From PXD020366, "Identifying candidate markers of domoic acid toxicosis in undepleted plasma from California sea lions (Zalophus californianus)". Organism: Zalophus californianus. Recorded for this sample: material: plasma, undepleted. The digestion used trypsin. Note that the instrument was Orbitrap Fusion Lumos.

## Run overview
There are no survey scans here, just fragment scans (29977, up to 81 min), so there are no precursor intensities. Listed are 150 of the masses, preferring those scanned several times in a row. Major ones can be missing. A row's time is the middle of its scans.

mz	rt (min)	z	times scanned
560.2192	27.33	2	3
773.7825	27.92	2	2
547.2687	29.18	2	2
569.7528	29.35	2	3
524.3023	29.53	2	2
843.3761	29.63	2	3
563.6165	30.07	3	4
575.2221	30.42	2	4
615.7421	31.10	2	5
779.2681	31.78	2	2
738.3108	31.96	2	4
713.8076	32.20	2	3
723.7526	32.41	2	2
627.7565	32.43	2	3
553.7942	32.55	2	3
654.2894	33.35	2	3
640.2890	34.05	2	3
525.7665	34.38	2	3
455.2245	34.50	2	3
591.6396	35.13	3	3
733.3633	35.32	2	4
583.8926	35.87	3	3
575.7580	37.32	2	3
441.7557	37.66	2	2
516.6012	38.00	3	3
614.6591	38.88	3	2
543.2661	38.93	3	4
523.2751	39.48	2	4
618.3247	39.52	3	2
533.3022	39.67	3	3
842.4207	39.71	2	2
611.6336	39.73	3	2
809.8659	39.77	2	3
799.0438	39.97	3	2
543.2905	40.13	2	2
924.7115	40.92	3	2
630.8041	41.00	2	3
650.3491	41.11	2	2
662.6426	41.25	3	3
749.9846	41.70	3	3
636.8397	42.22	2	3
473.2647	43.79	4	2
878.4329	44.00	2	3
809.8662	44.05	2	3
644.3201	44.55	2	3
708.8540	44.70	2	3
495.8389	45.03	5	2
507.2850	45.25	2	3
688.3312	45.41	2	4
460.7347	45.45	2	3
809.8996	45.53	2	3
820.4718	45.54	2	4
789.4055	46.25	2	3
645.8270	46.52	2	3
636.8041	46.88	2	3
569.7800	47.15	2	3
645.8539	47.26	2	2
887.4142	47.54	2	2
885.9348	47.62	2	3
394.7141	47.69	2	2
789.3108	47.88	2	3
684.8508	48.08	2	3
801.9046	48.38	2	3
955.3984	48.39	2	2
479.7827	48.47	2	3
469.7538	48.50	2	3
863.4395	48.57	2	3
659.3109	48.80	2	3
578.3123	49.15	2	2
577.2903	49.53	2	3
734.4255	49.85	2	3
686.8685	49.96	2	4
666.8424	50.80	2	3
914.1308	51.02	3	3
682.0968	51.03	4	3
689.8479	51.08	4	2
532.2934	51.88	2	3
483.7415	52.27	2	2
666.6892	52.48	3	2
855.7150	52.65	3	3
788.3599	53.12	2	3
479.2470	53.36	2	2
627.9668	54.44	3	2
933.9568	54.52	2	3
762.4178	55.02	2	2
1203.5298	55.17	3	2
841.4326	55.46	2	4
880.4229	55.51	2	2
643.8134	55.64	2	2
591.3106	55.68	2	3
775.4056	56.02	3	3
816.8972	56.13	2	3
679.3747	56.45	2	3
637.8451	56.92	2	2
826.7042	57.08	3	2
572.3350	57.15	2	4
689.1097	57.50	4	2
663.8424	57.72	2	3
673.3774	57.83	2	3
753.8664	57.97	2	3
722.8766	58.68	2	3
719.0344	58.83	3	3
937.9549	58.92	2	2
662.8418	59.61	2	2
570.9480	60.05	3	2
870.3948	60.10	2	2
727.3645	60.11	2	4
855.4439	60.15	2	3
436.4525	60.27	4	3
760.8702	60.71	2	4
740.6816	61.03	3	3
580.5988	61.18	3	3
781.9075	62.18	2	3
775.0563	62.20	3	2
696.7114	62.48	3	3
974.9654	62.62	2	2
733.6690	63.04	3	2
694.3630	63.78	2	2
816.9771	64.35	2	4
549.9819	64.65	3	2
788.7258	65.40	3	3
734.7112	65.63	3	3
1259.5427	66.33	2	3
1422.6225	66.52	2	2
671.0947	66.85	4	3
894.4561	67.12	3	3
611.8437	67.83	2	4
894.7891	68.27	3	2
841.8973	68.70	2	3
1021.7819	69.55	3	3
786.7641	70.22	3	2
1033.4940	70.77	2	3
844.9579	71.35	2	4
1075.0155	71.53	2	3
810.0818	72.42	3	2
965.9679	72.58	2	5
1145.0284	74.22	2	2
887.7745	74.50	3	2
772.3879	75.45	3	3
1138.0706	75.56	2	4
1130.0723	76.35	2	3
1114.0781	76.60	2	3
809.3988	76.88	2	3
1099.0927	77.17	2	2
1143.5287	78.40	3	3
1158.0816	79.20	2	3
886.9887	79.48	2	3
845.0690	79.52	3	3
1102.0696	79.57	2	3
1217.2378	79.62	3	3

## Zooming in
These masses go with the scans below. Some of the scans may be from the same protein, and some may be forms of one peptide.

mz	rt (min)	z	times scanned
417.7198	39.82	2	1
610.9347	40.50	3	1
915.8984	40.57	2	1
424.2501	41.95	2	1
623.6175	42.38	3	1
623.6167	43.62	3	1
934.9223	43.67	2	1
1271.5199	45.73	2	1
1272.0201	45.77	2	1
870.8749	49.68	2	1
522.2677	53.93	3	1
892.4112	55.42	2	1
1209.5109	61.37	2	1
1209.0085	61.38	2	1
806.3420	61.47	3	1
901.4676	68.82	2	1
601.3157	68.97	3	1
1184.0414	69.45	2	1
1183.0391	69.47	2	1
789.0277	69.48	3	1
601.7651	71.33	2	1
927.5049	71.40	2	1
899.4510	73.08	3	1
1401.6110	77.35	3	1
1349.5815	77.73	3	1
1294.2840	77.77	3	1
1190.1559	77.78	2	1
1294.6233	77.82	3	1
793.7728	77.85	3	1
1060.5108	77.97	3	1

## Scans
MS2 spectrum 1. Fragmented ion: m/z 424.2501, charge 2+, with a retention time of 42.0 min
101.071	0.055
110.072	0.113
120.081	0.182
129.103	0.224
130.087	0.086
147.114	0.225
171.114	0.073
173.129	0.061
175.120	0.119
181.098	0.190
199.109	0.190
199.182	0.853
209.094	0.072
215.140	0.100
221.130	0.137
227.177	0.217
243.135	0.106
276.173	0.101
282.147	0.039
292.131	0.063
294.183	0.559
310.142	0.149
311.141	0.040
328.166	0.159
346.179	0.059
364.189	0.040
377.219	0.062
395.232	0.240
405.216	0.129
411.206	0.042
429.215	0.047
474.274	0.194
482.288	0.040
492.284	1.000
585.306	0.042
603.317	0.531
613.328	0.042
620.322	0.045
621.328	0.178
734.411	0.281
Best hit: ILEPTFK, confident
Peak assignments:
  147.114 y1
  294.183 y2
  395.232 y3
  492.284 y4
  621.328 y5
  734.411 y6
  227.177 b2
  129.103 y1-H2O
  130.087 y1-NH3
  276.173 y2-H2O
  377.219 y3-H2O
  474.274 y4-H2O
  603.317 y5-H2O
  199.182 a2
  171.114 int PT-CO
  181.098 int PT-H2O
  199.109 int PT
  215.140 int LE-CO
  243.135 int LE
  328.166 int PTF-H2O
  346.179 int PTF
  120.081 immonium F

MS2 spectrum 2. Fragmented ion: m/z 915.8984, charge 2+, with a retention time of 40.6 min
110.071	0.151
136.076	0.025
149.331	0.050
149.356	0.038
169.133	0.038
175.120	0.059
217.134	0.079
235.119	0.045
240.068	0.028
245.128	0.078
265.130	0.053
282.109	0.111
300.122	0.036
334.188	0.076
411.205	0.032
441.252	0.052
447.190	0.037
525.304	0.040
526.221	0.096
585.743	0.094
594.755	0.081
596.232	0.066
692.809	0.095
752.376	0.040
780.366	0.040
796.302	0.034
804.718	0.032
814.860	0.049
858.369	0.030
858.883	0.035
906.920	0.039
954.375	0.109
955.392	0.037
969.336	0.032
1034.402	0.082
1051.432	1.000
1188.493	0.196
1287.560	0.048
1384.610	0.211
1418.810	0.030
Best hit: DSPFPVHPGTAEC[Carbamidomethyl]C[Carbamidomethyl]TR, confident
Peak assignments:
  175.120 y1
  596.232 y4
  796.302 y6
  954.375 y8
  1051.432 y9
  526.221 y9++
  1188.493 y10
  594.755 y10++
  1287.560 y11
  1384.610 y12
  692.809 y12++
  814.860 y14++
  858.369 y15++
  300.122 b3
  447.190 b4
  780.366 b7
  1034.402 y9-NH3
  585.743 y10-H2O++
  282.109 b3-H2O
  752.376 a7
  217.134 int PF-CO
  235.119 int HP
  245.128 int PF
  334.188 int PVH
  441.252 int PFPV
  110.071 immonium H

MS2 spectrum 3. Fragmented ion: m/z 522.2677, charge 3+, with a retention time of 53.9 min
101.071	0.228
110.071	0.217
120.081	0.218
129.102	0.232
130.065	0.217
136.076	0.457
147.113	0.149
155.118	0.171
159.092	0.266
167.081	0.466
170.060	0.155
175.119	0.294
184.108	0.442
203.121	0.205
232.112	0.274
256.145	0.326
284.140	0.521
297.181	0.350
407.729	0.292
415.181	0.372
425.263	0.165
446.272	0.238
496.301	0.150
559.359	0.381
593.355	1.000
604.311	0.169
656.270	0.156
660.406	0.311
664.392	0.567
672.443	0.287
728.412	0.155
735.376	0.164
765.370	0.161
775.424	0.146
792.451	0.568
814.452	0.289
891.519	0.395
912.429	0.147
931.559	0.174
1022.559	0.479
Best hit: QMPWMVQAPAHLR, confident
Peak assignments:
  175.119 y1
  425.263 y3
  496.301 y4
  593.355 y5
  297.181 y5++
  664.392 y6
  792.451 y7
  891.519 y8
  1022.559 y9
  775.424 y7-NH3
  656.270 b5-H2O
  101.071 a1
  232.112 a2
  256.145 int PW-CO
  284.140 int PW
  415.181 int MPW
  110.071 immonium H
  159.092 immonium W

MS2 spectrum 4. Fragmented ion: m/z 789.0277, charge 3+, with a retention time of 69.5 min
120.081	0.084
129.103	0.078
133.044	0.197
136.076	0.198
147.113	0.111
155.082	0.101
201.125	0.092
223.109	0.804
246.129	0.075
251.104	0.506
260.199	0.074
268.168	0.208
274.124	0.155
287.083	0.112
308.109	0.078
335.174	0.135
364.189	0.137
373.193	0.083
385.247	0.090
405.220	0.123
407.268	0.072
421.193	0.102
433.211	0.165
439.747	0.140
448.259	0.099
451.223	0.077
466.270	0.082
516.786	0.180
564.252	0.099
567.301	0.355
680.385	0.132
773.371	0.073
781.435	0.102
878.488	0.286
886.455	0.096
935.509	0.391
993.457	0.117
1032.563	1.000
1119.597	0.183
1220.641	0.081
Best hit: SYLSMVGSC[Carbamidomethyl]C[Carbamidomethyl]TSPGPTIC[Carbamidomethyl]FLK, confident
Peak assignments:
  147.113 y1
  260.199 y2
  407.268 y3
  567.301 y4
  680.385 y5
  781.435 y6
  878.488 y7
  439.747 y7++
  935.509 y8
  1032.563 y9
  516.786 y9++
  1119.597 y10
  1220.641 y11
  251.104 b2
  364.189 b3
  451.223 b4
  129.103 y1-H2O
  433.211 b4-H2O
  564.252 b5-H2O
  223.109 a2
  155.082 int PG
  201.125 int LS
  246.129 int IC[Carbamidomethyl]-CO
  274.124 int IC[Carbamidomethyl]
  308.109 int C[Carbamidomethyl]F
  421.193 int IC[Carbamidomethyl]F
  466.270 int PGPTI
  120.081 immonium F
  133.044 immonium C(cam)
  136.076 immonium Y

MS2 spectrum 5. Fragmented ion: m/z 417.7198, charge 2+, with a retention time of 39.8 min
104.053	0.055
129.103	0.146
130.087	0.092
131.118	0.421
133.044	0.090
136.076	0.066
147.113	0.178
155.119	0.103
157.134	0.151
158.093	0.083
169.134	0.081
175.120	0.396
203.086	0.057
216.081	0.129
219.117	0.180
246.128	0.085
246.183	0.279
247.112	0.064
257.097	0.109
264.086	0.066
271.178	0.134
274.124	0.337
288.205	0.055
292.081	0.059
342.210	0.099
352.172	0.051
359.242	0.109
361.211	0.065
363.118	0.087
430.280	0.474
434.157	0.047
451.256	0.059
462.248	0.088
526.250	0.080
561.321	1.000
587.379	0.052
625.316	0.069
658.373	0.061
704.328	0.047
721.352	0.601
Best hit: LC[Carbamidomethyl]MAALR, confident
Peak assignments:
  175.120 y1
  288.205 y2
  359.242 y3
  430.280 y4
  561.321 y5
  721.352 y6
  274.124 b2
  158.093 y1-NH3
  271.178 y2-NH3
  704.328 y6-NH3
  246.128 a2
  203.086 int MA
  264.086 int C[Carbamidomethyl]M-CO
  292.081 int C[Carbamidomethyl]M
  363.118 int C[Carbamidomethyl]MA
  434.157 int C[Carbamidomethyl]MAA
  104.053 immonium M
  133.044 immonium C(cam)

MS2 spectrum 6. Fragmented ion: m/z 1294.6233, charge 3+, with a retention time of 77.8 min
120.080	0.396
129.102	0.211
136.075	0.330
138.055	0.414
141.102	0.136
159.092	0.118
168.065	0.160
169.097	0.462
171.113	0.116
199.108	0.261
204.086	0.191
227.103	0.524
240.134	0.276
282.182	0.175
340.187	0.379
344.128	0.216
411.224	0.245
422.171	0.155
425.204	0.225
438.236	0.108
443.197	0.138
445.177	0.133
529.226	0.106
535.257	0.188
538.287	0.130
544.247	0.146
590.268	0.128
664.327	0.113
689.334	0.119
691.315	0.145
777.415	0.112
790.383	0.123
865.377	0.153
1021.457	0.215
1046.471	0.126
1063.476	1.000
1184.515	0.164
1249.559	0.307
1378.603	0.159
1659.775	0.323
Best hit: TPMDVFVC[Carbamidomethyl]AYFLPAAPTPELPAIEWPTNTDLC[Carbamidomethyl]DK via the M+2 peak, probable
Peak assignments:
  422.171 y3
  535.257 y4
  865.377 y7
  1063.476 y9
  1249.559 y10
  1378.603 y11
  1659.775 y14
  199.108 b2
  445.177 b4
  544.247 b5
  691.315 b6
  790.383 b7
  1021.457 b9
  1184.515 b10
  129.102 y1-H2O
  171.113 a2
  141.102 int PA-CO
  169.097 int PA
  227.103 int PE
  240.134 int PAA
  282.182 int LPA
  340.187 int PEL
  344.128 int PMD
  411.224 int ELPA
  425.204 int PTPE
  438.236 int PAAPT
  443.197 int PMDV
  529.226 int PTNTD
  538.287 int PTPEL
  590.268 int PMDVF
  689.334 int PMDVFV
  120.080 immonium F
  136.075 immonium Y
  159.092 immonium W

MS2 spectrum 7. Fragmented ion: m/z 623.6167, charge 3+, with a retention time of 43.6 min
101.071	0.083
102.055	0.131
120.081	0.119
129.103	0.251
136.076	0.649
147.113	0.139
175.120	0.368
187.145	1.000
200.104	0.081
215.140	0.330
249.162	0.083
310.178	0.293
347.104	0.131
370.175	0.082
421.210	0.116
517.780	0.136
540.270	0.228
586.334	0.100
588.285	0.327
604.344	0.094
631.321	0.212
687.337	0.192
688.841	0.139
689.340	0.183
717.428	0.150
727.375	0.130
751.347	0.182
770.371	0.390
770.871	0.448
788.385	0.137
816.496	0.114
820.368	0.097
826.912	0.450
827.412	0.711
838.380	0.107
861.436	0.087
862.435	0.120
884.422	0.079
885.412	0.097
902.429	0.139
Best hit: KLC[Carbamidomethyl]ADYSENTFTEYK, confident
Peak assignments:
  147.113 y1
  310.178 y2
  540.270 y4
  687.337 y5
  788.385 y6
  902.429 y7
  588.285 b5
  751.347 b6
  838.380 b7
  129.103 y1-H2O
  421.210 y3-H2O
  770.371 y6-H2O
  884.422 y7-H2O
  820.368 b7-H2O
  347.104 int C[Carbamidomethyl]AD
  102.055 immonium E
  120.081 immonium F
  136.076 immonium Y

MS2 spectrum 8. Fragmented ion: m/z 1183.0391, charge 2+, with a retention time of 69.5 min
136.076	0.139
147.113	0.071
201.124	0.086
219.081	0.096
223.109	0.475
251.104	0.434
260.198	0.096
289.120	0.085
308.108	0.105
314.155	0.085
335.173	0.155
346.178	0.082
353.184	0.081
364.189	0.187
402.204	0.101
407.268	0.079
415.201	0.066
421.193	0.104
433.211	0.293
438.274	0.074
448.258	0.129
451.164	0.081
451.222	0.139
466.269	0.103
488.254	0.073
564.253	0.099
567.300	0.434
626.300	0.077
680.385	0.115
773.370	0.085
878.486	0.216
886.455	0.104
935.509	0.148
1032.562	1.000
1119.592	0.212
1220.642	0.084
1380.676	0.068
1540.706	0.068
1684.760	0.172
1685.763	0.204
The same neutral mass as scan 4, at another charge and at about the same time. Shared peaks include scan 4's y3, y4, y5, y7, y8, y9, y10 and y11.
Best hit: SYLSMVGSC[Carbamidomethyl]C[Carbamidomethyl]TSPGPTIC[Carbamidomethyl]FLK, confident
Peak assignments:
  147.113 y1
  260.198 y2
  407.268 y3
  567.300 y4
  680.385 y5
  878.486 y7
  935.509 y8
  1032.562 y9
  1119.592 y10
  1220.642 y11
  1380.676 y12
  1540.706 y13
  1684.760 y15
  251.104 b2
  364.189 b3
  451.222 b4
  346.178 b3-H2O
  433.211 b4-H2O
  564.253 b5-H2O
  223.109 a2
  201.124 int LS
  219.081 int SM
  308.108 int C[Carbamidomethyl]F
  353.184 int PGPT
  421.193 int IC[Carbamidomethyl]F
  466.269 int PGPTI
  626.300 int PGPTIC[Carbamidomethyl]
  136.076 immonium Y
  1685.763 y15 13C

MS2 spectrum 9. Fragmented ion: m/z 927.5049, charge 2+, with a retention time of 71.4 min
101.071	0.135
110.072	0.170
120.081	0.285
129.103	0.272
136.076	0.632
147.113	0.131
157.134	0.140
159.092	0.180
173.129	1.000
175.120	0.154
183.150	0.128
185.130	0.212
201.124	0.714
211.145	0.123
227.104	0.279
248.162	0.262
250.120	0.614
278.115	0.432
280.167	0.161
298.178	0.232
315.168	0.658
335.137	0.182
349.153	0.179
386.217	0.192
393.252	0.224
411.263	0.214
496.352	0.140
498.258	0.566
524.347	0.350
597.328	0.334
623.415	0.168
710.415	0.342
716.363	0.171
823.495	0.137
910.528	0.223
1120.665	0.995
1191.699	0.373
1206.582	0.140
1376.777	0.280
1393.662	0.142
Best hit: SINYGQAPLSLLVSYTK, confident
Peak assignments:
  147.113 y1
  248.162 y2
  498.258 y4
  597.328 y5
  710.415 y6
  823.495 y7
  910.528 y8
  1120.665 y10
  1191.699 y11
  1376.777 y13
  201.124 b2
  315.168 b3
  129.103 y1-H2O
  173.129 a2
  183.150 int PL-CO
  211.145 int PL
  250.120 int NY-CO
  278.115 int NY
  280.167 int PLS-H2O
  298.178 int PLS
  335.137 int NYG
  349.153 int YGQ
  411.263 int PLSL
  524.347 int PLSLL
  623.415 int PLSLLV
  101.071 immonium Q
  136.076 immonium Y

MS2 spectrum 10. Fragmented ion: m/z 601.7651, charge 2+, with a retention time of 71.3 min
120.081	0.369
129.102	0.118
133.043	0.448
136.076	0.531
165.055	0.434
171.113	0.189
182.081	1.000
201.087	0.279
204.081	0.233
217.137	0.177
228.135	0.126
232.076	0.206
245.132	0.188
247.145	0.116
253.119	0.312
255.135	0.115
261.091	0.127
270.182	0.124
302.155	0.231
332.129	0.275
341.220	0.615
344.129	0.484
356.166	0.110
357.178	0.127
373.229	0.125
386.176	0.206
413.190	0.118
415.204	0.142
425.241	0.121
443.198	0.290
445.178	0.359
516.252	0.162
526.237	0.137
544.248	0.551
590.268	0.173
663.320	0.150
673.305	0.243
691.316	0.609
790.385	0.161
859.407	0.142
Best hit: TPMDVFVC[Carbamidomethyl]AY, confident
Peak assignments:
  182.081 y1
  253.119 y2
  445.178 b4
  544.248 b5
  691.316 b6
  790.385 b7
  526.237 b5-H2O
  673.305 b6-H2O
  171.113 a2
  302.155 a3
  516.252 a5
  663.320 a6
  204.081 int C[Carbamidomethyl]A-CO
  232.076 int C[Carbamidomethyl]A
  247.145 int VF
  344.129 int PMD
  443.198 int PMDV
  590.268 int PMDVF
  120.081 immonium F
  133.043 immonium C(cam)
  136.076 immonium Y

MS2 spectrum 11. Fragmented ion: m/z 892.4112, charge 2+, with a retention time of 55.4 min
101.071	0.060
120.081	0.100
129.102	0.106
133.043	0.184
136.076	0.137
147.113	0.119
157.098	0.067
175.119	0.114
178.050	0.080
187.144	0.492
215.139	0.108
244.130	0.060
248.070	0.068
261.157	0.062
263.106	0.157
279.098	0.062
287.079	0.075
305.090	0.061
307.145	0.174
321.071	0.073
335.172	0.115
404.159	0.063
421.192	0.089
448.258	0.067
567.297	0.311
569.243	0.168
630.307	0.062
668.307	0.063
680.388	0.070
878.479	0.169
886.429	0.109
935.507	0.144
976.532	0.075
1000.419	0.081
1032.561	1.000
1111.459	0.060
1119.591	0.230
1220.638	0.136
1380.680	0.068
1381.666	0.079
Relative to scan 4, the neutral mass is about 581.25 Da lighter. Recurring here: scan 4's y1, y4, y5, y7, y8, y9, y10 and y11.
Best hit: VGSC[Carbamidomethyl]C[Carbamidomethyl]TSPGPTIC[Carbamidomethyl]FLK, confident
Peak assignments:
  147.113 y1
  567.297 y4
  680.388 y5
  878.479 y7
  935.507 y8
  1032.561 y9
  1119.591 y10
  1220.638 y11
  1380.680 y12
  157.098 b2
  244.130 b3
  404.159 b4
  129.102 a2
  187.144 int TI-CO
  215.139 int TI
  248.070 int SC[Carbamidomethyl]
  321.071 int C[Carbamidomethyl]C[Carbamidomethyl]
  421.192 int IC[Carbamidomethyl]F
  120.081 immonium F
  133.043 immonium C(cam)

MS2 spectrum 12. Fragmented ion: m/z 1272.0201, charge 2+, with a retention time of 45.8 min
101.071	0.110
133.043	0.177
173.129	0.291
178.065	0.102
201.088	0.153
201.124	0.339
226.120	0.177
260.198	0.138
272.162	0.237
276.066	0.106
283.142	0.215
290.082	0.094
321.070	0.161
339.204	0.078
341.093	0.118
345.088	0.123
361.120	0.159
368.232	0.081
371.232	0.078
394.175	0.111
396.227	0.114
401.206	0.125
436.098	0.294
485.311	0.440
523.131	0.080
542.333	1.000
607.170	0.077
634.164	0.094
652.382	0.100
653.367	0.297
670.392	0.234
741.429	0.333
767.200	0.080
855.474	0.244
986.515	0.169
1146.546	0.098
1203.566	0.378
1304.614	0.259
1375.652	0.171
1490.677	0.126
Best hit: SLAEC[Carbamidomethyl]C[Carbamidomethyl]DSEDATGC[Carbamidomethyl]MNAQGPQLK via the M+1 peak, confident
Peak assignments:
  260.198 y2
  485.311 y4
  542.333 y5
  670.392 y6
  741.429 y7
  855.474 y8
  986.515 y9
  1146.546 y10
  1203.566 y11
  1304.614 y12
  1375.652 y13
  1490.677 y14
  201.124 b2
  272.162 b3
  401.206 b4
  371.232 y3-NH3
  653.367 y6-NH3
  173.129 a2
  201.088 int AE
  226.120 int PQ
  276.066 int C[Carbamidomethyl]D
  283.142 int QGP
  290.082 int EC[Carbamidomethyl]
  321.070 int C[Carbamidomethyl]C[Carbamidomethyl]
  339.204 int PQL
  361.120 int AEC[Carbamidomethyl]
  396.227 int GPQL
  436.098 int C[Carbamidomethyl]C[Carbamidomethyl]D
  523.131 int C[Carbamidomethyl]C[Carbamidomethyl]DS
  101.071 immonium Q
  133.043 immonium C(cam)

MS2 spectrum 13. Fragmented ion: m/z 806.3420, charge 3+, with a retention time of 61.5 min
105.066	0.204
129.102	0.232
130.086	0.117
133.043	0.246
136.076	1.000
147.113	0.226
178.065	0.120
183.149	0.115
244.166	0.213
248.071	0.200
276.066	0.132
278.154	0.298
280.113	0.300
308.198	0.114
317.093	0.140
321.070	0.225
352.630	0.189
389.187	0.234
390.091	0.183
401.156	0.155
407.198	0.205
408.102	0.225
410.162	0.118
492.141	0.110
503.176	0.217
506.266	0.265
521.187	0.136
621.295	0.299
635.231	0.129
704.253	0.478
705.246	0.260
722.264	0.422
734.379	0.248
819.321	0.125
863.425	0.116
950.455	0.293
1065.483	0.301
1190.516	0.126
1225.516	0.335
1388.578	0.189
Best hit: C[Carbamidomethyl]C[Carbamidomethyl]SINSPPLYC[Carbamidomethyl]DSEIDVEMK, confident
Peak assignments:
  147.113 y1
  278.154 y2
  407.198 y3
  506.266 y4
  621.295 y5
  734.379 y6
  863.425 y7
  950.455 y8
  1065.483 y9
  1225.516 y10
  1388.578 y11
  321.070 b2
  408.102 b3
  521.187 b4
  635.231 b5
  722.264 b6
  819.321 b7
  129.102 y1-H2O
  130.086 y1-NH3
  389.187 y3-H2O
  390.091 b3-H2O
  503.176 b4-H2O
  704.253 b6-H2O
  133.043 a1
  248.071 int C[Carbamidomethyl]S
  276.066 int C[Carbamidomethyl]D
  308.198 int PPL
  492.141 int C[Carbamidomethyl]DSE
  136.076 immonium Y

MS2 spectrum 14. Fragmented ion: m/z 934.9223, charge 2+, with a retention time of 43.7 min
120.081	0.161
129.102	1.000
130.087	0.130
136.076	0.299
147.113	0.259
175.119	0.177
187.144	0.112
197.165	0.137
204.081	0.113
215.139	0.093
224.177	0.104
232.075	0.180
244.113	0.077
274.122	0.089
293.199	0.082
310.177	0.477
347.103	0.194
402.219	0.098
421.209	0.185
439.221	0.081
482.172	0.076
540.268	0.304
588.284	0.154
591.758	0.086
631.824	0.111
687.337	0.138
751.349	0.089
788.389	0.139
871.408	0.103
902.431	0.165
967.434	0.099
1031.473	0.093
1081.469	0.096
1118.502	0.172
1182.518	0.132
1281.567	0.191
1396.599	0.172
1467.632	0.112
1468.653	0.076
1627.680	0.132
The same neutral mass as scan 7, in a different charge state and at about the same time. Recurring here: scan 7's b5, b6, y1, y2, y4, y5, y6 and y7.
Best hit: KLC[Carbamidomethyl]ADYSENTFTEYK, confident
Peak assignments:
  147.113 y1
  310.177 y2
  439.221 y3
  540.268 y4
  687.337 y5
  788.389 y6
  902.431 y7
  1031.473 y8
  1118.502 y9
  1281.567 y10
  1396.599 y11
  1467.632 y12
  1627.680 y13
  402.219 b3
  588.284 b5
  751.349 b6
  967.434 b8
  1081.469 b9
  1182.518 b10
  591.758 b10++
  129.102 y1-H2O
  130.087 y1-NH3
  421.209 y3-H2O
  224.177 b2-H2O
  204.081 int C[Carbamidomethyl]A-CO
  232.075 int C[Carbamidomethyl]A
  274.122 int LC[Carbamidomethyl]
  347.103 int C[Carbamidomethyl]AD
  120.081 immonium F
  136.076 immonium Y

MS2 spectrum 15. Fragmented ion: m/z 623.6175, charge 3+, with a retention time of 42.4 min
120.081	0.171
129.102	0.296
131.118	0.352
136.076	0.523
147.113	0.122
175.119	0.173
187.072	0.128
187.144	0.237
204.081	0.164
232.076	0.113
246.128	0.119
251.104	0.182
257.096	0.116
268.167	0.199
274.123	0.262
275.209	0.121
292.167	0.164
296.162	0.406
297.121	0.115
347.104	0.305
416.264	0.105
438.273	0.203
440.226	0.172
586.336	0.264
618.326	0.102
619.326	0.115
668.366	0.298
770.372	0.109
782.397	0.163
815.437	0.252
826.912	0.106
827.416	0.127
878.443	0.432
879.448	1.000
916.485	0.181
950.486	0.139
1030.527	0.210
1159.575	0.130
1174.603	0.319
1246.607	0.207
Best hit: LC[Carbamidomethyl]ADYSENTFTEYKK, confident
Peak assignments:
  147.113 y1
  275.209 y2
  438.273 y3
  668.366 y5
  815.437 y6
  916.485 y7
  1030.527 y8
  1159.575 y9
  1246.607 y10
  274.123 b2
  129.102 y1-H2O
  246.128 a2
  347.104 int C[Carbamidomethyl]AD
  120.081 immonium F
  136.076 immonium Y

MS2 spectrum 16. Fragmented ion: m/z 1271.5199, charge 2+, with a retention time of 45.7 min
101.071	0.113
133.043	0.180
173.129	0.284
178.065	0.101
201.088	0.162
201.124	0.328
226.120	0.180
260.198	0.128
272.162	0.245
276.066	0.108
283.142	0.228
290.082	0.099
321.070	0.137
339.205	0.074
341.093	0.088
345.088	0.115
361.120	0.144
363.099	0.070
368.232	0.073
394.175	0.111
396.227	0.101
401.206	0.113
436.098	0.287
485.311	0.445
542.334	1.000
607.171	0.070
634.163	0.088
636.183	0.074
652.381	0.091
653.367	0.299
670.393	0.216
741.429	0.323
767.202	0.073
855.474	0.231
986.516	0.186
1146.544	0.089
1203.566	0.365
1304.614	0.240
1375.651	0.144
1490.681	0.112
Best hit: SLAEC[Carbamidomethyl]C[Carbamidomethyl]DSEDATGC[Carbamidomethyl]MNAQGPQLK, confident
Peak assignments:
  260.198 y2
  485.311 y4
  542.334 y5
  670.393 y6
  741.429 y7
  855.474 y8
  986.516 y9
  1146.544 y10
  1203.566 y11
  1304.614 y12
  1375.651 y13
  1490.681 y14
  201.124 b2
  272.162 b3
  401.206 b4
  653.367 y6-NH3
  173.129 a2
  201.088 int AE
  226.120 int PQ
  276.066 int C[Carbamidomethyl]D
  283.142 int QGP
  290.082 int EC[Carbamidomethyl]
  321.070 int C[Carbamidomethyl]C[Carbamidomethyl]
  339.205 int PQL
  345.088 int C[Carbamidomethyl]DS-H2O
  361.120 int AEC[Carbamidomethyl]
  363.099 int C[Carbamidomethyl]DS
  396.227 int GPQL
  436.098 int C[Carbamidomethyl]C[Carbamidomethyl]D
  101.071 immonium Q
  133.043 immonium C(cam)

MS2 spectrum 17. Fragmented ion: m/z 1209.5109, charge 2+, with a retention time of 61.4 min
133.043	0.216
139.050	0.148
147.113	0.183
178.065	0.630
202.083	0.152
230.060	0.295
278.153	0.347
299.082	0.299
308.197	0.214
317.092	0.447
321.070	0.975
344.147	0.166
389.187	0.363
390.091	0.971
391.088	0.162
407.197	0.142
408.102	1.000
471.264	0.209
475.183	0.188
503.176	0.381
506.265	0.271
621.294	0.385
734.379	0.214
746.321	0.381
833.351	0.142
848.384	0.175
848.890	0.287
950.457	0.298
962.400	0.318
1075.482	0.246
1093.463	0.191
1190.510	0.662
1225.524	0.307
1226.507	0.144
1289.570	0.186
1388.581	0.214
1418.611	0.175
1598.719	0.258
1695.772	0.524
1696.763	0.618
Best hit: C[Carbamidomethyl]C[Carbamidomethyl]SINSPPLYC[Carbamidomethyl]DSEIDVEMK via the M+1 peak, confident
Peak assignments:
  147.113 y1
  278.153 y2
  407.197 y3
  506.265 y4
  621.294 y5
  734.379 y6
  950.457 y8
  1225.524 y10
  1388.581 y11
  1598.719 y13
  1695.772 y14
  848.384 y14++
  321.070 b2
  408.102 b3
  389.187 y3-H2O
  390.091 b3-H2O
  503.176 b4-H2O
  133.043 a1
  202.083 int NS
  308.197 int PPL
  344.147 int DVE
  471.264 int PPLY
  746.321 int PPLYC[Carbamidomethyl]D
  848.890 y14++ 13C
  1696.763 y14 13C

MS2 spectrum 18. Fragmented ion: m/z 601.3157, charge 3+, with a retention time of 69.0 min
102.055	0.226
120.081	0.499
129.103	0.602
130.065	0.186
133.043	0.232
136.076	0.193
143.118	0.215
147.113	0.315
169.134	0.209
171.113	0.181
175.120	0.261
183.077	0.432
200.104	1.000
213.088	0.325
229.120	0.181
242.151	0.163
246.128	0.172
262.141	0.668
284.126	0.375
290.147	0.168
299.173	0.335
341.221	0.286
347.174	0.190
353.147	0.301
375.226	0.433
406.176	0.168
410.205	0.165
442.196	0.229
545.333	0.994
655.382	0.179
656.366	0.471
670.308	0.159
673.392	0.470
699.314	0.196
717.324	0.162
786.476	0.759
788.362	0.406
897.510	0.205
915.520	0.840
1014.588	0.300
Best hit: AQFPDASAVELQGLIDK, confident
Peak assignments:
  147.113 y1
  262.141 y2
  375.226 y3
  545.333 y5
  673.392 y6
  786.476 y7
  915.520 y8
  1014.588 y9
  200.104 b2
  347.174 b3
  717.324 b7
  788.362 b8
  129.103 y1-H2O
  655.382 y6-H2O
  656.366 y6-NH3
  897.510 y8-H2O
  183.077 b2-NH3
  699.314 b7-H2O
  143.118 int AV-CO
  171.113 int AV
  213.088 int PD
  229.120 int VE
  242.151 int LQ
  284.126 int PDA
  299.173 int LQG
  442.196 int PDASA
  102.055 immonium E
  120.081 immonium F

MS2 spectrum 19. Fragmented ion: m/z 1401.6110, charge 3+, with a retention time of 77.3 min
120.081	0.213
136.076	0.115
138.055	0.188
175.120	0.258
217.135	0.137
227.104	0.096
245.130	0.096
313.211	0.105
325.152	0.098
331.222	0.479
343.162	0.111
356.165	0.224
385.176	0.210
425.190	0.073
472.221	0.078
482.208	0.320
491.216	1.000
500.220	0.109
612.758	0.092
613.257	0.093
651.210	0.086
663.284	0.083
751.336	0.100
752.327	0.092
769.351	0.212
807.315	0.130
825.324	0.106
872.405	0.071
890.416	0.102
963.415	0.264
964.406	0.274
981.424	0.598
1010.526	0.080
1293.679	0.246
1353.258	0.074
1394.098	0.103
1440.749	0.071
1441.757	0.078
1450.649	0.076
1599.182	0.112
Best hit: FPSGTFEQIC[Carbamidomethyl]HLVNEVVSLTEAC[Carbamidomethyl]C[Carbamidomethyl]AEGADPDC[Carbamidomethyl]YDRR, possible
Peak assignments:
  175.120 y1
  331.222 y2
  769.351 y5
  385.176 y5++
  981.424 y7
  491.216 y7++
  612.758 y10++
  245.130 b2
  313.211 y2-H2O
  751.336 y5-H2O
  963.415 y7-H2O
  964.406 y7-NH3
  482.208 y7-H2O++
  472.221 b5-H2O
  217.135 a2
  325.152 int VNE-H2O
  343.162 int VNE
  651.210 int PDC[Carbamidomethyl]YD
  807.315 int PDC[Carbamidomethyl]YDR
  120.081 immonium F
  136.076 immonium Y
  613.257 y10++ 13C

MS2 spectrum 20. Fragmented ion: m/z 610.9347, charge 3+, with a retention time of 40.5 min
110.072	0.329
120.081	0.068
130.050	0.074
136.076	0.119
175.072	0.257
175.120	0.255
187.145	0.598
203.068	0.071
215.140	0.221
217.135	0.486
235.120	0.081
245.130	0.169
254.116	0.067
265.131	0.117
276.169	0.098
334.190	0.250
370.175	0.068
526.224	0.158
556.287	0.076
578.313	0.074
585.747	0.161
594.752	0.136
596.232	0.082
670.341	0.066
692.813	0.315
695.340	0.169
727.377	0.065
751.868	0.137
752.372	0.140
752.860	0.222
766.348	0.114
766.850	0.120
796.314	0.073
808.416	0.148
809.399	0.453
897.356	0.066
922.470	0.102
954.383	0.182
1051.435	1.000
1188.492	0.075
The same neutral mass as scan 2, at another charge and at about the same time. Shared peaks include that scan's y4, y6, y8, y9, y9++, y10, y10++ and y12++.
Best hit: DSPFPVHPGTAEC[Carbamidomethyl]C[Carbamidomethyl]TR, confident
Peak assignments:
  175.120 y1
  276.169 y2
  596.232 y4
  796.314 y6
  897.356 y7
  954.383 y8
  1051.435 y9
  526.224 y9++
  1188.492 y10
  594.752 y10++
  692.813 y12++
  766.348 y13++
  203.068 b2
  585.747 y10-H2O++
  175.072 a2
  217.135 int PF-CO
  235.120 int HP
  245.130 int PF
  334.190 int PVH
  578.313 int PFPVH
  110.072 immonium H
  120.081 immonium F
  766.850 y13++ 13C

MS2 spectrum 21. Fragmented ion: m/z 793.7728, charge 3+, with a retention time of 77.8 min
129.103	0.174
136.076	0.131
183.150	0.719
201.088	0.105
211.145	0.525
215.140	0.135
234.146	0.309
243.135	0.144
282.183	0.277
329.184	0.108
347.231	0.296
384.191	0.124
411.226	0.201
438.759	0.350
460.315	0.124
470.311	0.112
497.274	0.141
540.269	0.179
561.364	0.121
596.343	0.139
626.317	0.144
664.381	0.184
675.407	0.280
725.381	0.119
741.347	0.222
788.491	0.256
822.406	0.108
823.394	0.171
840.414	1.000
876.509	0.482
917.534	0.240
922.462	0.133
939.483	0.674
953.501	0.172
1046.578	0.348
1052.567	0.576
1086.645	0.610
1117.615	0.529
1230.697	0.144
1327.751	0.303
Best hit: VPTANLEDVLPLAEEINTILSK, confident
Peak assignments:
  234.146 y2
  347.231 y3
  460.315 y4
  561.364 y5
  675.407 y6
  788.491 y7
  917.534 y8
  1046.578 y9
  1117.615 y10
  1230.697 y11
  1327.751 y12
  664.381 y12++
  596.343 b6
  725.381 b7
  840.414 b8
  939.483 b9
  1052.567 b10
  129.103 y1-H2O
  822.406 b8-H2O
  823.394 b8-NH3
  922.462 b9-NH3
  183.150 int LP-CO
  201.088 int AE
  211.145 int LP
  215.140 int TI
  243.135 int LE
  282.183 int PLA
  329.184 int INT
  384.191 int PTAN
  411.226 int PLAE
  497.274 int PTANL
  540.269 int PLAEE
  626.317 int PTANLE

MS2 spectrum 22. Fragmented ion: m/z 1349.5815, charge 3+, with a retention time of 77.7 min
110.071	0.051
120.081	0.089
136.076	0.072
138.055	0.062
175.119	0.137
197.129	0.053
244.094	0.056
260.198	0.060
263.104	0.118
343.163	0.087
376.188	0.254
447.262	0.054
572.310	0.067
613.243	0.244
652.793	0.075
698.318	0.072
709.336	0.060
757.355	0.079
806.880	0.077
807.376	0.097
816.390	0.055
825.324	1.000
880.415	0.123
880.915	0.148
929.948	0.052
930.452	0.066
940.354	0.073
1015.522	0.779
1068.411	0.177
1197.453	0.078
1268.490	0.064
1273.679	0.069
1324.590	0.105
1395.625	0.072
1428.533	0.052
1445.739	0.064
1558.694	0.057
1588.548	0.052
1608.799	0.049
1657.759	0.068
Best hit: FPSGTFEQIC[Carbamidomethyl]HLVNEVVSLTEAC[Carbamidomethyl]C[Carbamidomethyl]AEGADPDC[Carbamidomethyl]YDR, probable
Peak assignments:
  175.119 y1
  613.243 y4
  825.324 y6
  940.354 y7
  1068.411 y9
  1197.453 y10
  1268.490 y11
  1428.533 y12
  1588.548 y13
  652.793 b11++
  709.336 b12++
  880.415 b15++
  929.948 b16++
  806.880 b14-H2O++
  807.376 b14-NH3++
  244.094 int NE
  343.163 int VNE
  110.071 immonium H
  120.081 immonium F
  136.076 immonium Y
  880.915 b15++ 13C
  930.452 b16++ 13C

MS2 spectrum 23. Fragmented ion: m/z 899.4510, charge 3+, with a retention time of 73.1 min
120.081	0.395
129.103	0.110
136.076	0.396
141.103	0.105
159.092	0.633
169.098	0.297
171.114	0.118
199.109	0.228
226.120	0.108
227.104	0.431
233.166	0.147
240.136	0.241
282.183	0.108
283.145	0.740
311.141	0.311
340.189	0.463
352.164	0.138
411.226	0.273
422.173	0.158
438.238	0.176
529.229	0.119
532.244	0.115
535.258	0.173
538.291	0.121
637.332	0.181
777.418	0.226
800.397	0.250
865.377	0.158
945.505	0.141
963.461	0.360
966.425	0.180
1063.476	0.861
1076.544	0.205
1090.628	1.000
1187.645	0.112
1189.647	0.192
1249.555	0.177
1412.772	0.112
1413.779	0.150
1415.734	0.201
Best hit: FLPAAPTPELPAIEWPTNTDLC[Carbamidomethyl]DK, probable
Peak assignments:
  422.173 y3
  535.258 y4
  865.377 y7
  966.425 y8
  1063.476 y9
  532.244 y9++
  1249.555 y10
  129.103 y1-H2O
  1187.645 b12-H2O
  233.166 a2
  240.136 int PAA
  282.183 int LPA
  340.189 int PEL
  411.226 int ELPA
  438.238 int PAAPT
  529.229 int PTNTD
  538.291 int PTPEL
  120.081 immonium F
  159.092 immonium W

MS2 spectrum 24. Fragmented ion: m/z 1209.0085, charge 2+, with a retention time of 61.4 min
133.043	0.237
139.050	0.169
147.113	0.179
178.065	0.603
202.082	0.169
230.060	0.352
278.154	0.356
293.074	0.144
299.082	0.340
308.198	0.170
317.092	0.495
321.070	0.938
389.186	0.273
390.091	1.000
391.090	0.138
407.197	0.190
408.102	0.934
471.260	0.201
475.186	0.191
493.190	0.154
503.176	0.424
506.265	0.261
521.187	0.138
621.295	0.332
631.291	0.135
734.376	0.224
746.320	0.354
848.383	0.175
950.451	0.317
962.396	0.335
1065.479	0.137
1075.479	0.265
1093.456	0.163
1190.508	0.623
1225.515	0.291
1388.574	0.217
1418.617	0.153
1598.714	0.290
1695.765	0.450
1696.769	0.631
Same neutral mass as scan 13, at another charge and at about the same time. Shared peaks include scan 13's y3, y4, y5, y6, y8, y9, y10 and y11.
Best hit: C[Carbamidomethyl]C[Carbamidomethyl]SINSPPLYC[Carbamidomethyl]DSEIDVEMK, confident
Peak assignments:
  147.113 y1
  278.154 y2
  407.197 y3
  506.265 y4
  621.295 y5
  734.376 y6
  950.451 y8
  1065.479 y9
  1225.515 y10
  1388.574 y11
  1598.714 y13
  1695.765 y14
  848.383 y14++
  321.070 b2
  408.102 b3
  521.187 b4
  389.186 y3-H2O
  390.091 b3-H2O
  503.176 b4-H2O
  133.043 a1
  293.074 a2
  493.190 a4
  202.082 int NS
  308.198 int PPL
  471.260 int PPLY
  475.186 int DVEM
  631.291 int PPLYC[Carbamidomethyl]
  746.320 int PPLYC[Carbamidomethyl]D
  1696.769 y14 13C

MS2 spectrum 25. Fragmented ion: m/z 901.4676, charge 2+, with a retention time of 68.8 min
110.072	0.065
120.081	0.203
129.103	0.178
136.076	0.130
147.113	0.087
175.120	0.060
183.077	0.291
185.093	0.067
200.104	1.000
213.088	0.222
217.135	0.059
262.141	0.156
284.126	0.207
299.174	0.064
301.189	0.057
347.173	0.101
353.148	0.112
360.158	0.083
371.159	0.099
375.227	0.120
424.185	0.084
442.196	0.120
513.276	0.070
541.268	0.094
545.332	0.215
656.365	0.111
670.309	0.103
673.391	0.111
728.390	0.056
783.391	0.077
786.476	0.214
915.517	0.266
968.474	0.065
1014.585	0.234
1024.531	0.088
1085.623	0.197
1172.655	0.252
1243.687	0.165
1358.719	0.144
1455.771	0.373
Same neutral mass as scan 18, in a different charge state and at about the same time. The peaks in common include that scan's y1, y2, y3, y5, y6, y7, y8 and y9.
Best hit: AQFPDASAVELQGLIDK, confident
Peak assignments:
  147.113 y1
  262.141 y2
  375.227 y3
  545.332 y5
  673.391 y6
  786.476 y7
  915.517 y8
  1014.585 y9
  1085.623 y10
  1172.655 y11
  1243.687 y12
  1358.719 y13
  1455.771 y14
  728.390 y14++
  200.104 b2
  347.173 b3
  129.103 y1-H2O
  656.365 y6-NH3
  183.077 b2-NH3
  185.093 int PD-CO
  213.088 int PD
  284.126 int PDA
  299.174 int LQG
  360.158 int FPD
  371.159 int PDAS
  442.196 int PDASA
  120.081 immonium F

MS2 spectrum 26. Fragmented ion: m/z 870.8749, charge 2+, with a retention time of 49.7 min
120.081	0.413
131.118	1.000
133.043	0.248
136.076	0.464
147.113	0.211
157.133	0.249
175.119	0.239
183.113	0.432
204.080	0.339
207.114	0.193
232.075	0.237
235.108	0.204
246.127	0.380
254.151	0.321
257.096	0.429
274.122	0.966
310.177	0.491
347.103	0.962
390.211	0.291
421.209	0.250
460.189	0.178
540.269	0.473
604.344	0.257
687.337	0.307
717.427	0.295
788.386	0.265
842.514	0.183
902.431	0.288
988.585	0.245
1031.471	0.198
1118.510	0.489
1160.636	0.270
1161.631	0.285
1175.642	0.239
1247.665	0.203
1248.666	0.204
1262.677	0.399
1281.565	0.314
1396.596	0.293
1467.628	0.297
Compared with scan 7, this peptide measures about 128.09 Da lighter. Shared peaks include scan 7's y1, y2, y4, y5, y6 and y7. Shifted by that mass: that scan's b5 to 460.189 (b4 here).
Best hit: LC[Carbamidomethyl]ADYSENTFTEYK, confident
Peak assignments:
  147.113 y1
  310.177 y2
  540.269 y4
  687.337 y5
  788.386 y6
  902.431 y7
  1031.471 y8
  1118.510 y9
  1281.565 y10
  1396.596 y11
  1467.628 y12
  274.122 b2
  460.189 b4
  421.209 y3-H2O
  246.127 a2
  204.080 int C[Carbamidomethyl]A-CO
  232.075 int C[Carbamidomethyl]A
  347.103 int C[Carbamidomethyl]AD
  120.081 immonium F
  133.043 immonium C(cam)
  136.076 immonium Y

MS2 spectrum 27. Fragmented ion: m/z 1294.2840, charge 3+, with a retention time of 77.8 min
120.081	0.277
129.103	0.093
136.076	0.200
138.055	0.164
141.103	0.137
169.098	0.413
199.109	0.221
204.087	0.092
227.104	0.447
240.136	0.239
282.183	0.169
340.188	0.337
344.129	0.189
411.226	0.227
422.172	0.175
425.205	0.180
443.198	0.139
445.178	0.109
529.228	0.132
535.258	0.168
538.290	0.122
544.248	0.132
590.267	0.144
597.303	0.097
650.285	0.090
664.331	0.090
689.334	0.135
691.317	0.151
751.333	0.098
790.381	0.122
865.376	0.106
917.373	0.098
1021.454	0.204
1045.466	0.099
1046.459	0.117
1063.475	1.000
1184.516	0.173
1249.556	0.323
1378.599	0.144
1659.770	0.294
Best hit: TPMDVFVC[Carbamidomethyl]AYFLPAAPTPELPAIEWPTNTDLC[Carbamidomethyl]DK via the M+1 peak, probable
Peak assignments:
  422.172 y3
  535.258 y4
  650.285 y5
  751.333 y6
  865.376 y7
  1063.475 y9
  1249.556 y10
  1378.599 y11
  1659.770 y14
  199.109 b2
  445.178 b4
  544.248 b5
  691.317 b6
  790.381 b7
  1021.454 b9
  1184.516 b10
  129.103 y1-H2O
  1045.466 y9-H2O
  1046.459 y9-NH3
  141.103 int PA-CO
  169.098 int PA
  227.104 int PE
  240.136 int PAA
  282.183 int LPA
  340.188 int PEL
  344.129 int PMD
  411.226 int ELPA
  425.205 int PTPE
  443.198 int PMDV
  529.228 int PTNTD
  538.290 int PTPEL
  590.267 int PMDVF
  597.303 int PAIEW
  689.334 int PMDVFV
  120.081 immonium F
  136.076 immonium Y

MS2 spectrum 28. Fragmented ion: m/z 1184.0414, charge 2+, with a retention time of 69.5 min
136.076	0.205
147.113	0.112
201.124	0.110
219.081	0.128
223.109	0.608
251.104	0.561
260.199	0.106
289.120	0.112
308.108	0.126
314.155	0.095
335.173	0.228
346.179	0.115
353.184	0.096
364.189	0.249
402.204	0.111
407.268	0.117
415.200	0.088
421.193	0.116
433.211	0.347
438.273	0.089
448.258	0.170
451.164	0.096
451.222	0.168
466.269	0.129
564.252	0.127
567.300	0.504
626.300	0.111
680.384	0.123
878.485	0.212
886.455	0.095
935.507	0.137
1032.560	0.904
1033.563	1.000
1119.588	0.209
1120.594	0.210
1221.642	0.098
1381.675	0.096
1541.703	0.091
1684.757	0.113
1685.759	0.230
Best hit: SYLSMVGSC[Carbamidomethyl]C[Carbamidomethyl]TSPGPTIC[Carbamidomethyl]FLK via the M+2 peak, confident
Peak assignments:
  147.113 y1
  260.199 y2
  407.268 y3
  567.300 y4
  680.384 y5
  878.485 y7
  935.507 y8
  1032.560 y9
  1119.588 y10
  1684.757 y15
  251.104 b2
  364.189 b3
  451.222 b4
  346.179 b3-H2O
  433.211 b4-H2O
  564.252 b5-H2O
  223.109 a2
  201.124 int LS
  219.081 int SM
  308.108 int C[Carbamidomethyl]F
  353.184 int PGPT
  421.193 int IC[Carbamidomethyl]F
  466.269 int PGPTI
  626.300 int PGPTIC[Carbamidomethyl]
  136.076 immonium Y
  1033.563 y9 13C
  1120.594 y10 13C
  1685.759 y15 13C

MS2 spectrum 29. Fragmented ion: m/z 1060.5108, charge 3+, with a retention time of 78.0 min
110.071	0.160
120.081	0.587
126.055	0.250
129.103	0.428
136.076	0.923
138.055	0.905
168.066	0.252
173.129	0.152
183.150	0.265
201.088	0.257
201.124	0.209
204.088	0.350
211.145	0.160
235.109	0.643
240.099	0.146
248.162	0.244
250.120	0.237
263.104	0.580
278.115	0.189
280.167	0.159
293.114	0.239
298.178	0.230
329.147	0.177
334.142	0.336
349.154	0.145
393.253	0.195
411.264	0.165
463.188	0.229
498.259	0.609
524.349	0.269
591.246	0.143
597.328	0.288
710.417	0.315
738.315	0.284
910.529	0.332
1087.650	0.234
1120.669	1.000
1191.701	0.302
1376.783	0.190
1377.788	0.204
Best hit: DFAEQFMYEYSINYGQAPLSLLVSYTK via the M+2 peak, confident
Peak assignments:
  248.162 y2
  498.259 y4
  597.328 y5
  710.417 y6
  910.529 y8
  1120.669 y10
  1191.701 y11
  1376.783 y13
  263.104 b2
  334.142 b3
  463.188 b4
  591.246 b5
  738.315 b6
  129.103 y1-H2O
  235.109 a2
  173.129 int SI-CO
  183.150 int PL-CO
  201.088 int AE
  201.124 int SI
  211.145 int PL
  250.120 int NY-CO
  278.115 int NY
  280.167 int PLS-H2O
  293.114 int YE
  298.178 int PLS
  329.147 int AEQ
  349.154 int YGQ
  411.264 int PLSL
  524.349 int PLSLL
  120.081 immonium F
  136.076 immonium Y
  1377.788 y13 13C

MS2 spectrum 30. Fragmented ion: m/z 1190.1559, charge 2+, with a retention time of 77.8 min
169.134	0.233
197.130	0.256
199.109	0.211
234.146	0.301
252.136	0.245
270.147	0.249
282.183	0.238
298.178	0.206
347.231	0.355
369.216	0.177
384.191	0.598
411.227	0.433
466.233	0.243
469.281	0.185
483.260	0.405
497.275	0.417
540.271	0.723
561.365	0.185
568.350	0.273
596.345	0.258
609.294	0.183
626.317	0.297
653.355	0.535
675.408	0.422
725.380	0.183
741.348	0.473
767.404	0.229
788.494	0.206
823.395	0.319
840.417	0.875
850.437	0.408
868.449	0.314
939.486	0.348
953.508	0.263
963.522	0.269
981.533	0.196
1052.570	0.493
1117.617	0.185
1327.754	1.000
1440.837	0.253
The same neutral mass as scan 21, at another charge and at about the same time. The peaks in common include that scan's b10, y2, y3, y5, y6, y7, y10 and y12.
Best hit: VPTANLEDVLPLAEEINTILSK, confident
Peak assignments:
  234.146 y2
  347.231 y3
  561.365 y5
  675.408 y6
  788.494 y7
  1117.617 y10
  1327.754 y12
  1440.837 y13
  197.130 b2
  298.178 b3
  369.216 b4
  483.260 b5
  596.345 b6
  840.417 b8
  939.486 b9
  1052.570 b10
  466.233 b5-NH3
  823.395 b8-NH3
  169.134 a2
  568.350 a6
  199.109 int PT
  252.136 int PTA-H2O
  270.147 int PTA
  282.183 int PLA
  384.191 int PTAN
  411.227 int PLAE
  497.275 int PTANL
  540.271 int PLAEE
  626.317 int PTANLE
  653.355 int PLAEEI

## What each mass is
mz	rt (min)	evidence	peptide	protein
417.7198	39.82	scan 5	LC[Carbamidomethyl]MAALR	Vitamin D-binding protein (A0A6J2DNB7)
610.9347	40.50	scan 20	DSPFPVHPGTAEC[Carbamidomethyl]C[Carbamidomethyl]TR	Vitamin D-binding protein (A0A6J2DNB7)
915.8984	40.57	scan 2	DSPFPVHPGTAEC[Carbamidomethyl]C[Carbamidomethyl]TR	Vitamin D-binding protein (A0A6J2DNB7)
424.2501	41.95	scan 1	ILEPTFK	Vitamin D-binding protein (A0A6J2DNB7)
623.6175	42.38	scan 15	LC[Carbamidomethyl]ADYSENTFTEYKK	Vitamin D-binding protein (A0A6J2DNB7)
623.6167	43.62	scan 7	KLC[Carbamidomethyl]ADYSENTFTEYK	Vitamin D-binding protein (A0A6J2DNB7)
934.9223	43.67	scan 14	KLC[Carbamidomethyl]ADYSENTFTEYK	Vitamin D-binding protein (A0A6J2DNB7)
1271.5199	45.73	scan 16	SLAEC[Carbamidomethyl]C[Carbamidomethyl]DSEDATGC[Carbamidomethyl]MNAQGPQLK	Vitamin D-binding protein (A0A6J2DNB7)
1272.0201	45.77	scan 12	SLAEC[Carbamidomethyl]C[Carbamidomethyl]DSEDATGC[Carbamidomethyl]MNAQGPQLK via the M+1 peak	Vitamin D-binding protein (A0A6J2DNB7)
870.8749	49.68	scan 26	LC[Carbamidomethyl]ADYSENTFTEYK	Vitamin D-binding protein (A0A6J2DNB7)
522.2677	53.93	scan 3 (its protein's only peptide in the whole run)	QMPWMVQAPAHLR	GRN (rests on one peptide)
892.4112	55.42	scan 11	VGSC[Carbamidomethyl]C[Carbamidomethyl]TSPGPTIC[Carbamidomethyl]FLK	Vitamin D-binding protein (A0A6J2DNB7)
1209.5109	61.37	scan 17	C[Carbamidomethyl]C[Carbamidomethyl]SINSPPLYC[Carbamidomethyl]DSEIDVEMK via the M+1 peak	Vitamin D-binding protein (A0A6J2DNB7)
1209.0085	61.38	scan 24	C[Carbamidomethyl]C[Carbamidomethyl]SINSPPLYC[Carbamidomethyl]DSEIDVEMK	Vitamin D-binding protein (A0A6J2DNB7)
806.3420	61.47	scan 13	C[Carbamidomethyl]C[Carbamidomethyl]SINSPPLYC[Carbamidomethyl]DSEIDVEMK	Vitamin D-binding protein (A0A6J2DNB7)
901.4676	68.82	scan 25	AQFPDASAVELQGLIDK	Vitamin D-binding protein (A0A6J2DNB7)
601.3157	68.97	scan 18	AQFPDASAVELQGLIDK	Vitamin D-binding protein (A0A6J2DNB7)
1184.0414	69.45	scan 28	SYLSMVGSC[Carbamidomethyl]C[Carbamidomethyl]TSPGPTIC[Carbamidomethyl]FLK via the M+2 peak	Vitamin D-binding protein (A0A6J2DNB7)
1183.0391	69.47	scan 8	SYLSMVGSC[Carbamidomethyl]C[Carbamidomethyl]TSPGPTIC[Carbamidomethyl]FLK	Vitamin D-binding protein (A0A6J2DNB7)
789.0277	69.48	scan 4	SYLSMVGSC[Carbamidomethyl]C[Carbamidomethyl]TSPGPTIC[Carbamidomethyl]FLK	Vitamin D-binding protein (A0A6J2DNB7)
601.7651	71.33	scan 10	TPMDVFVC[Carbamidomethyl]AY	Vitamin D-binding protein (A0A6J2DNB7)
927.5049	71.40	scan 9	SINYGQAPLSLLVSYTK	Vitamin D-binding protein (A0A6J2DNB7)
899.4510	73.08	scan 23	FLPAAPTPELPAIEWPTNTDLC[Carbamidomethyl]DK	Vitamin D-binding protein (A0A6J2DNB7)
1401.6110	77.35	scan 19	FPSGTFEQIC[Carbamidomethyl]HLVNEVVSLTEAC[Carbamidomethyl]C[Carbamidomethyl]AEGADPDC[Carbamidomethyl]YDRR (uncertain)	Vitamin D-binding protein (A0A6J2DNB7), if the peptide is right
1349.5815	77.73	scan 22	FPSGTFEQIC[Carbamidomethyl]HLVNEVVSLTEAC[Carbamidomethyl]C[Carbamidomethyl]AEGADPDC[Carbamidomethyl]YDR	Vitamin D-binding protein (A0A6J2DNB7)
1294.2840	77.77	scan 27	TPMDVFVC[Carbamidomethyl]AYFLPAAPTPELPAIEWPTNTDLC[Carbamidomethyl]DK via the M+1 peak	Vitamin D-binding protein (A0A6J2DNB7)
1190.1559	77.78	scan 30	VPTANLEDVLPLAEEINTILSK	Vitamin D-binding protein (A0A6J2DNB7)
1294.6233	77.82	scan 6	TPMDVFVC[Carbamidomethyl]AYFLPAAPTPELPAIEWPTNTDLC[Carbamidomethyl]DK via the M+2 peak	Vitamin D-binding protein (A0A6J2DNB7)
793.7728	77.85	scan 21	VPTANLEDVLPLAEEINTILSK	Vitamin D-binding protein (A0A6J2DNB7)
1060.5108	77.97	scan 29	DFAEQFMYEYSINYGQAPLSLLVSYTK via the M+2 peak	Vitamin D-binding protein (A0A6J2DNB7)

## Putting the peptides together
- Scans 1, 2, 4, 5, 6, 7, 8, 9, 10, 11, 12, 13, 14, 15, 16, 17, 18, 20, 21, 22, 23, 24, 25, 26, 27, 28, 29 and 30: 18 peptides of Vitamin D-binding protein (GC, A0A6J2DNB7). These scans cover residues 66-100, 113-128, 135-141, 168-215, 257-278, 318-351, 378-407, 419-434, 442-458 and 466-485 of its 488 residues. Scan 19 may belong here too.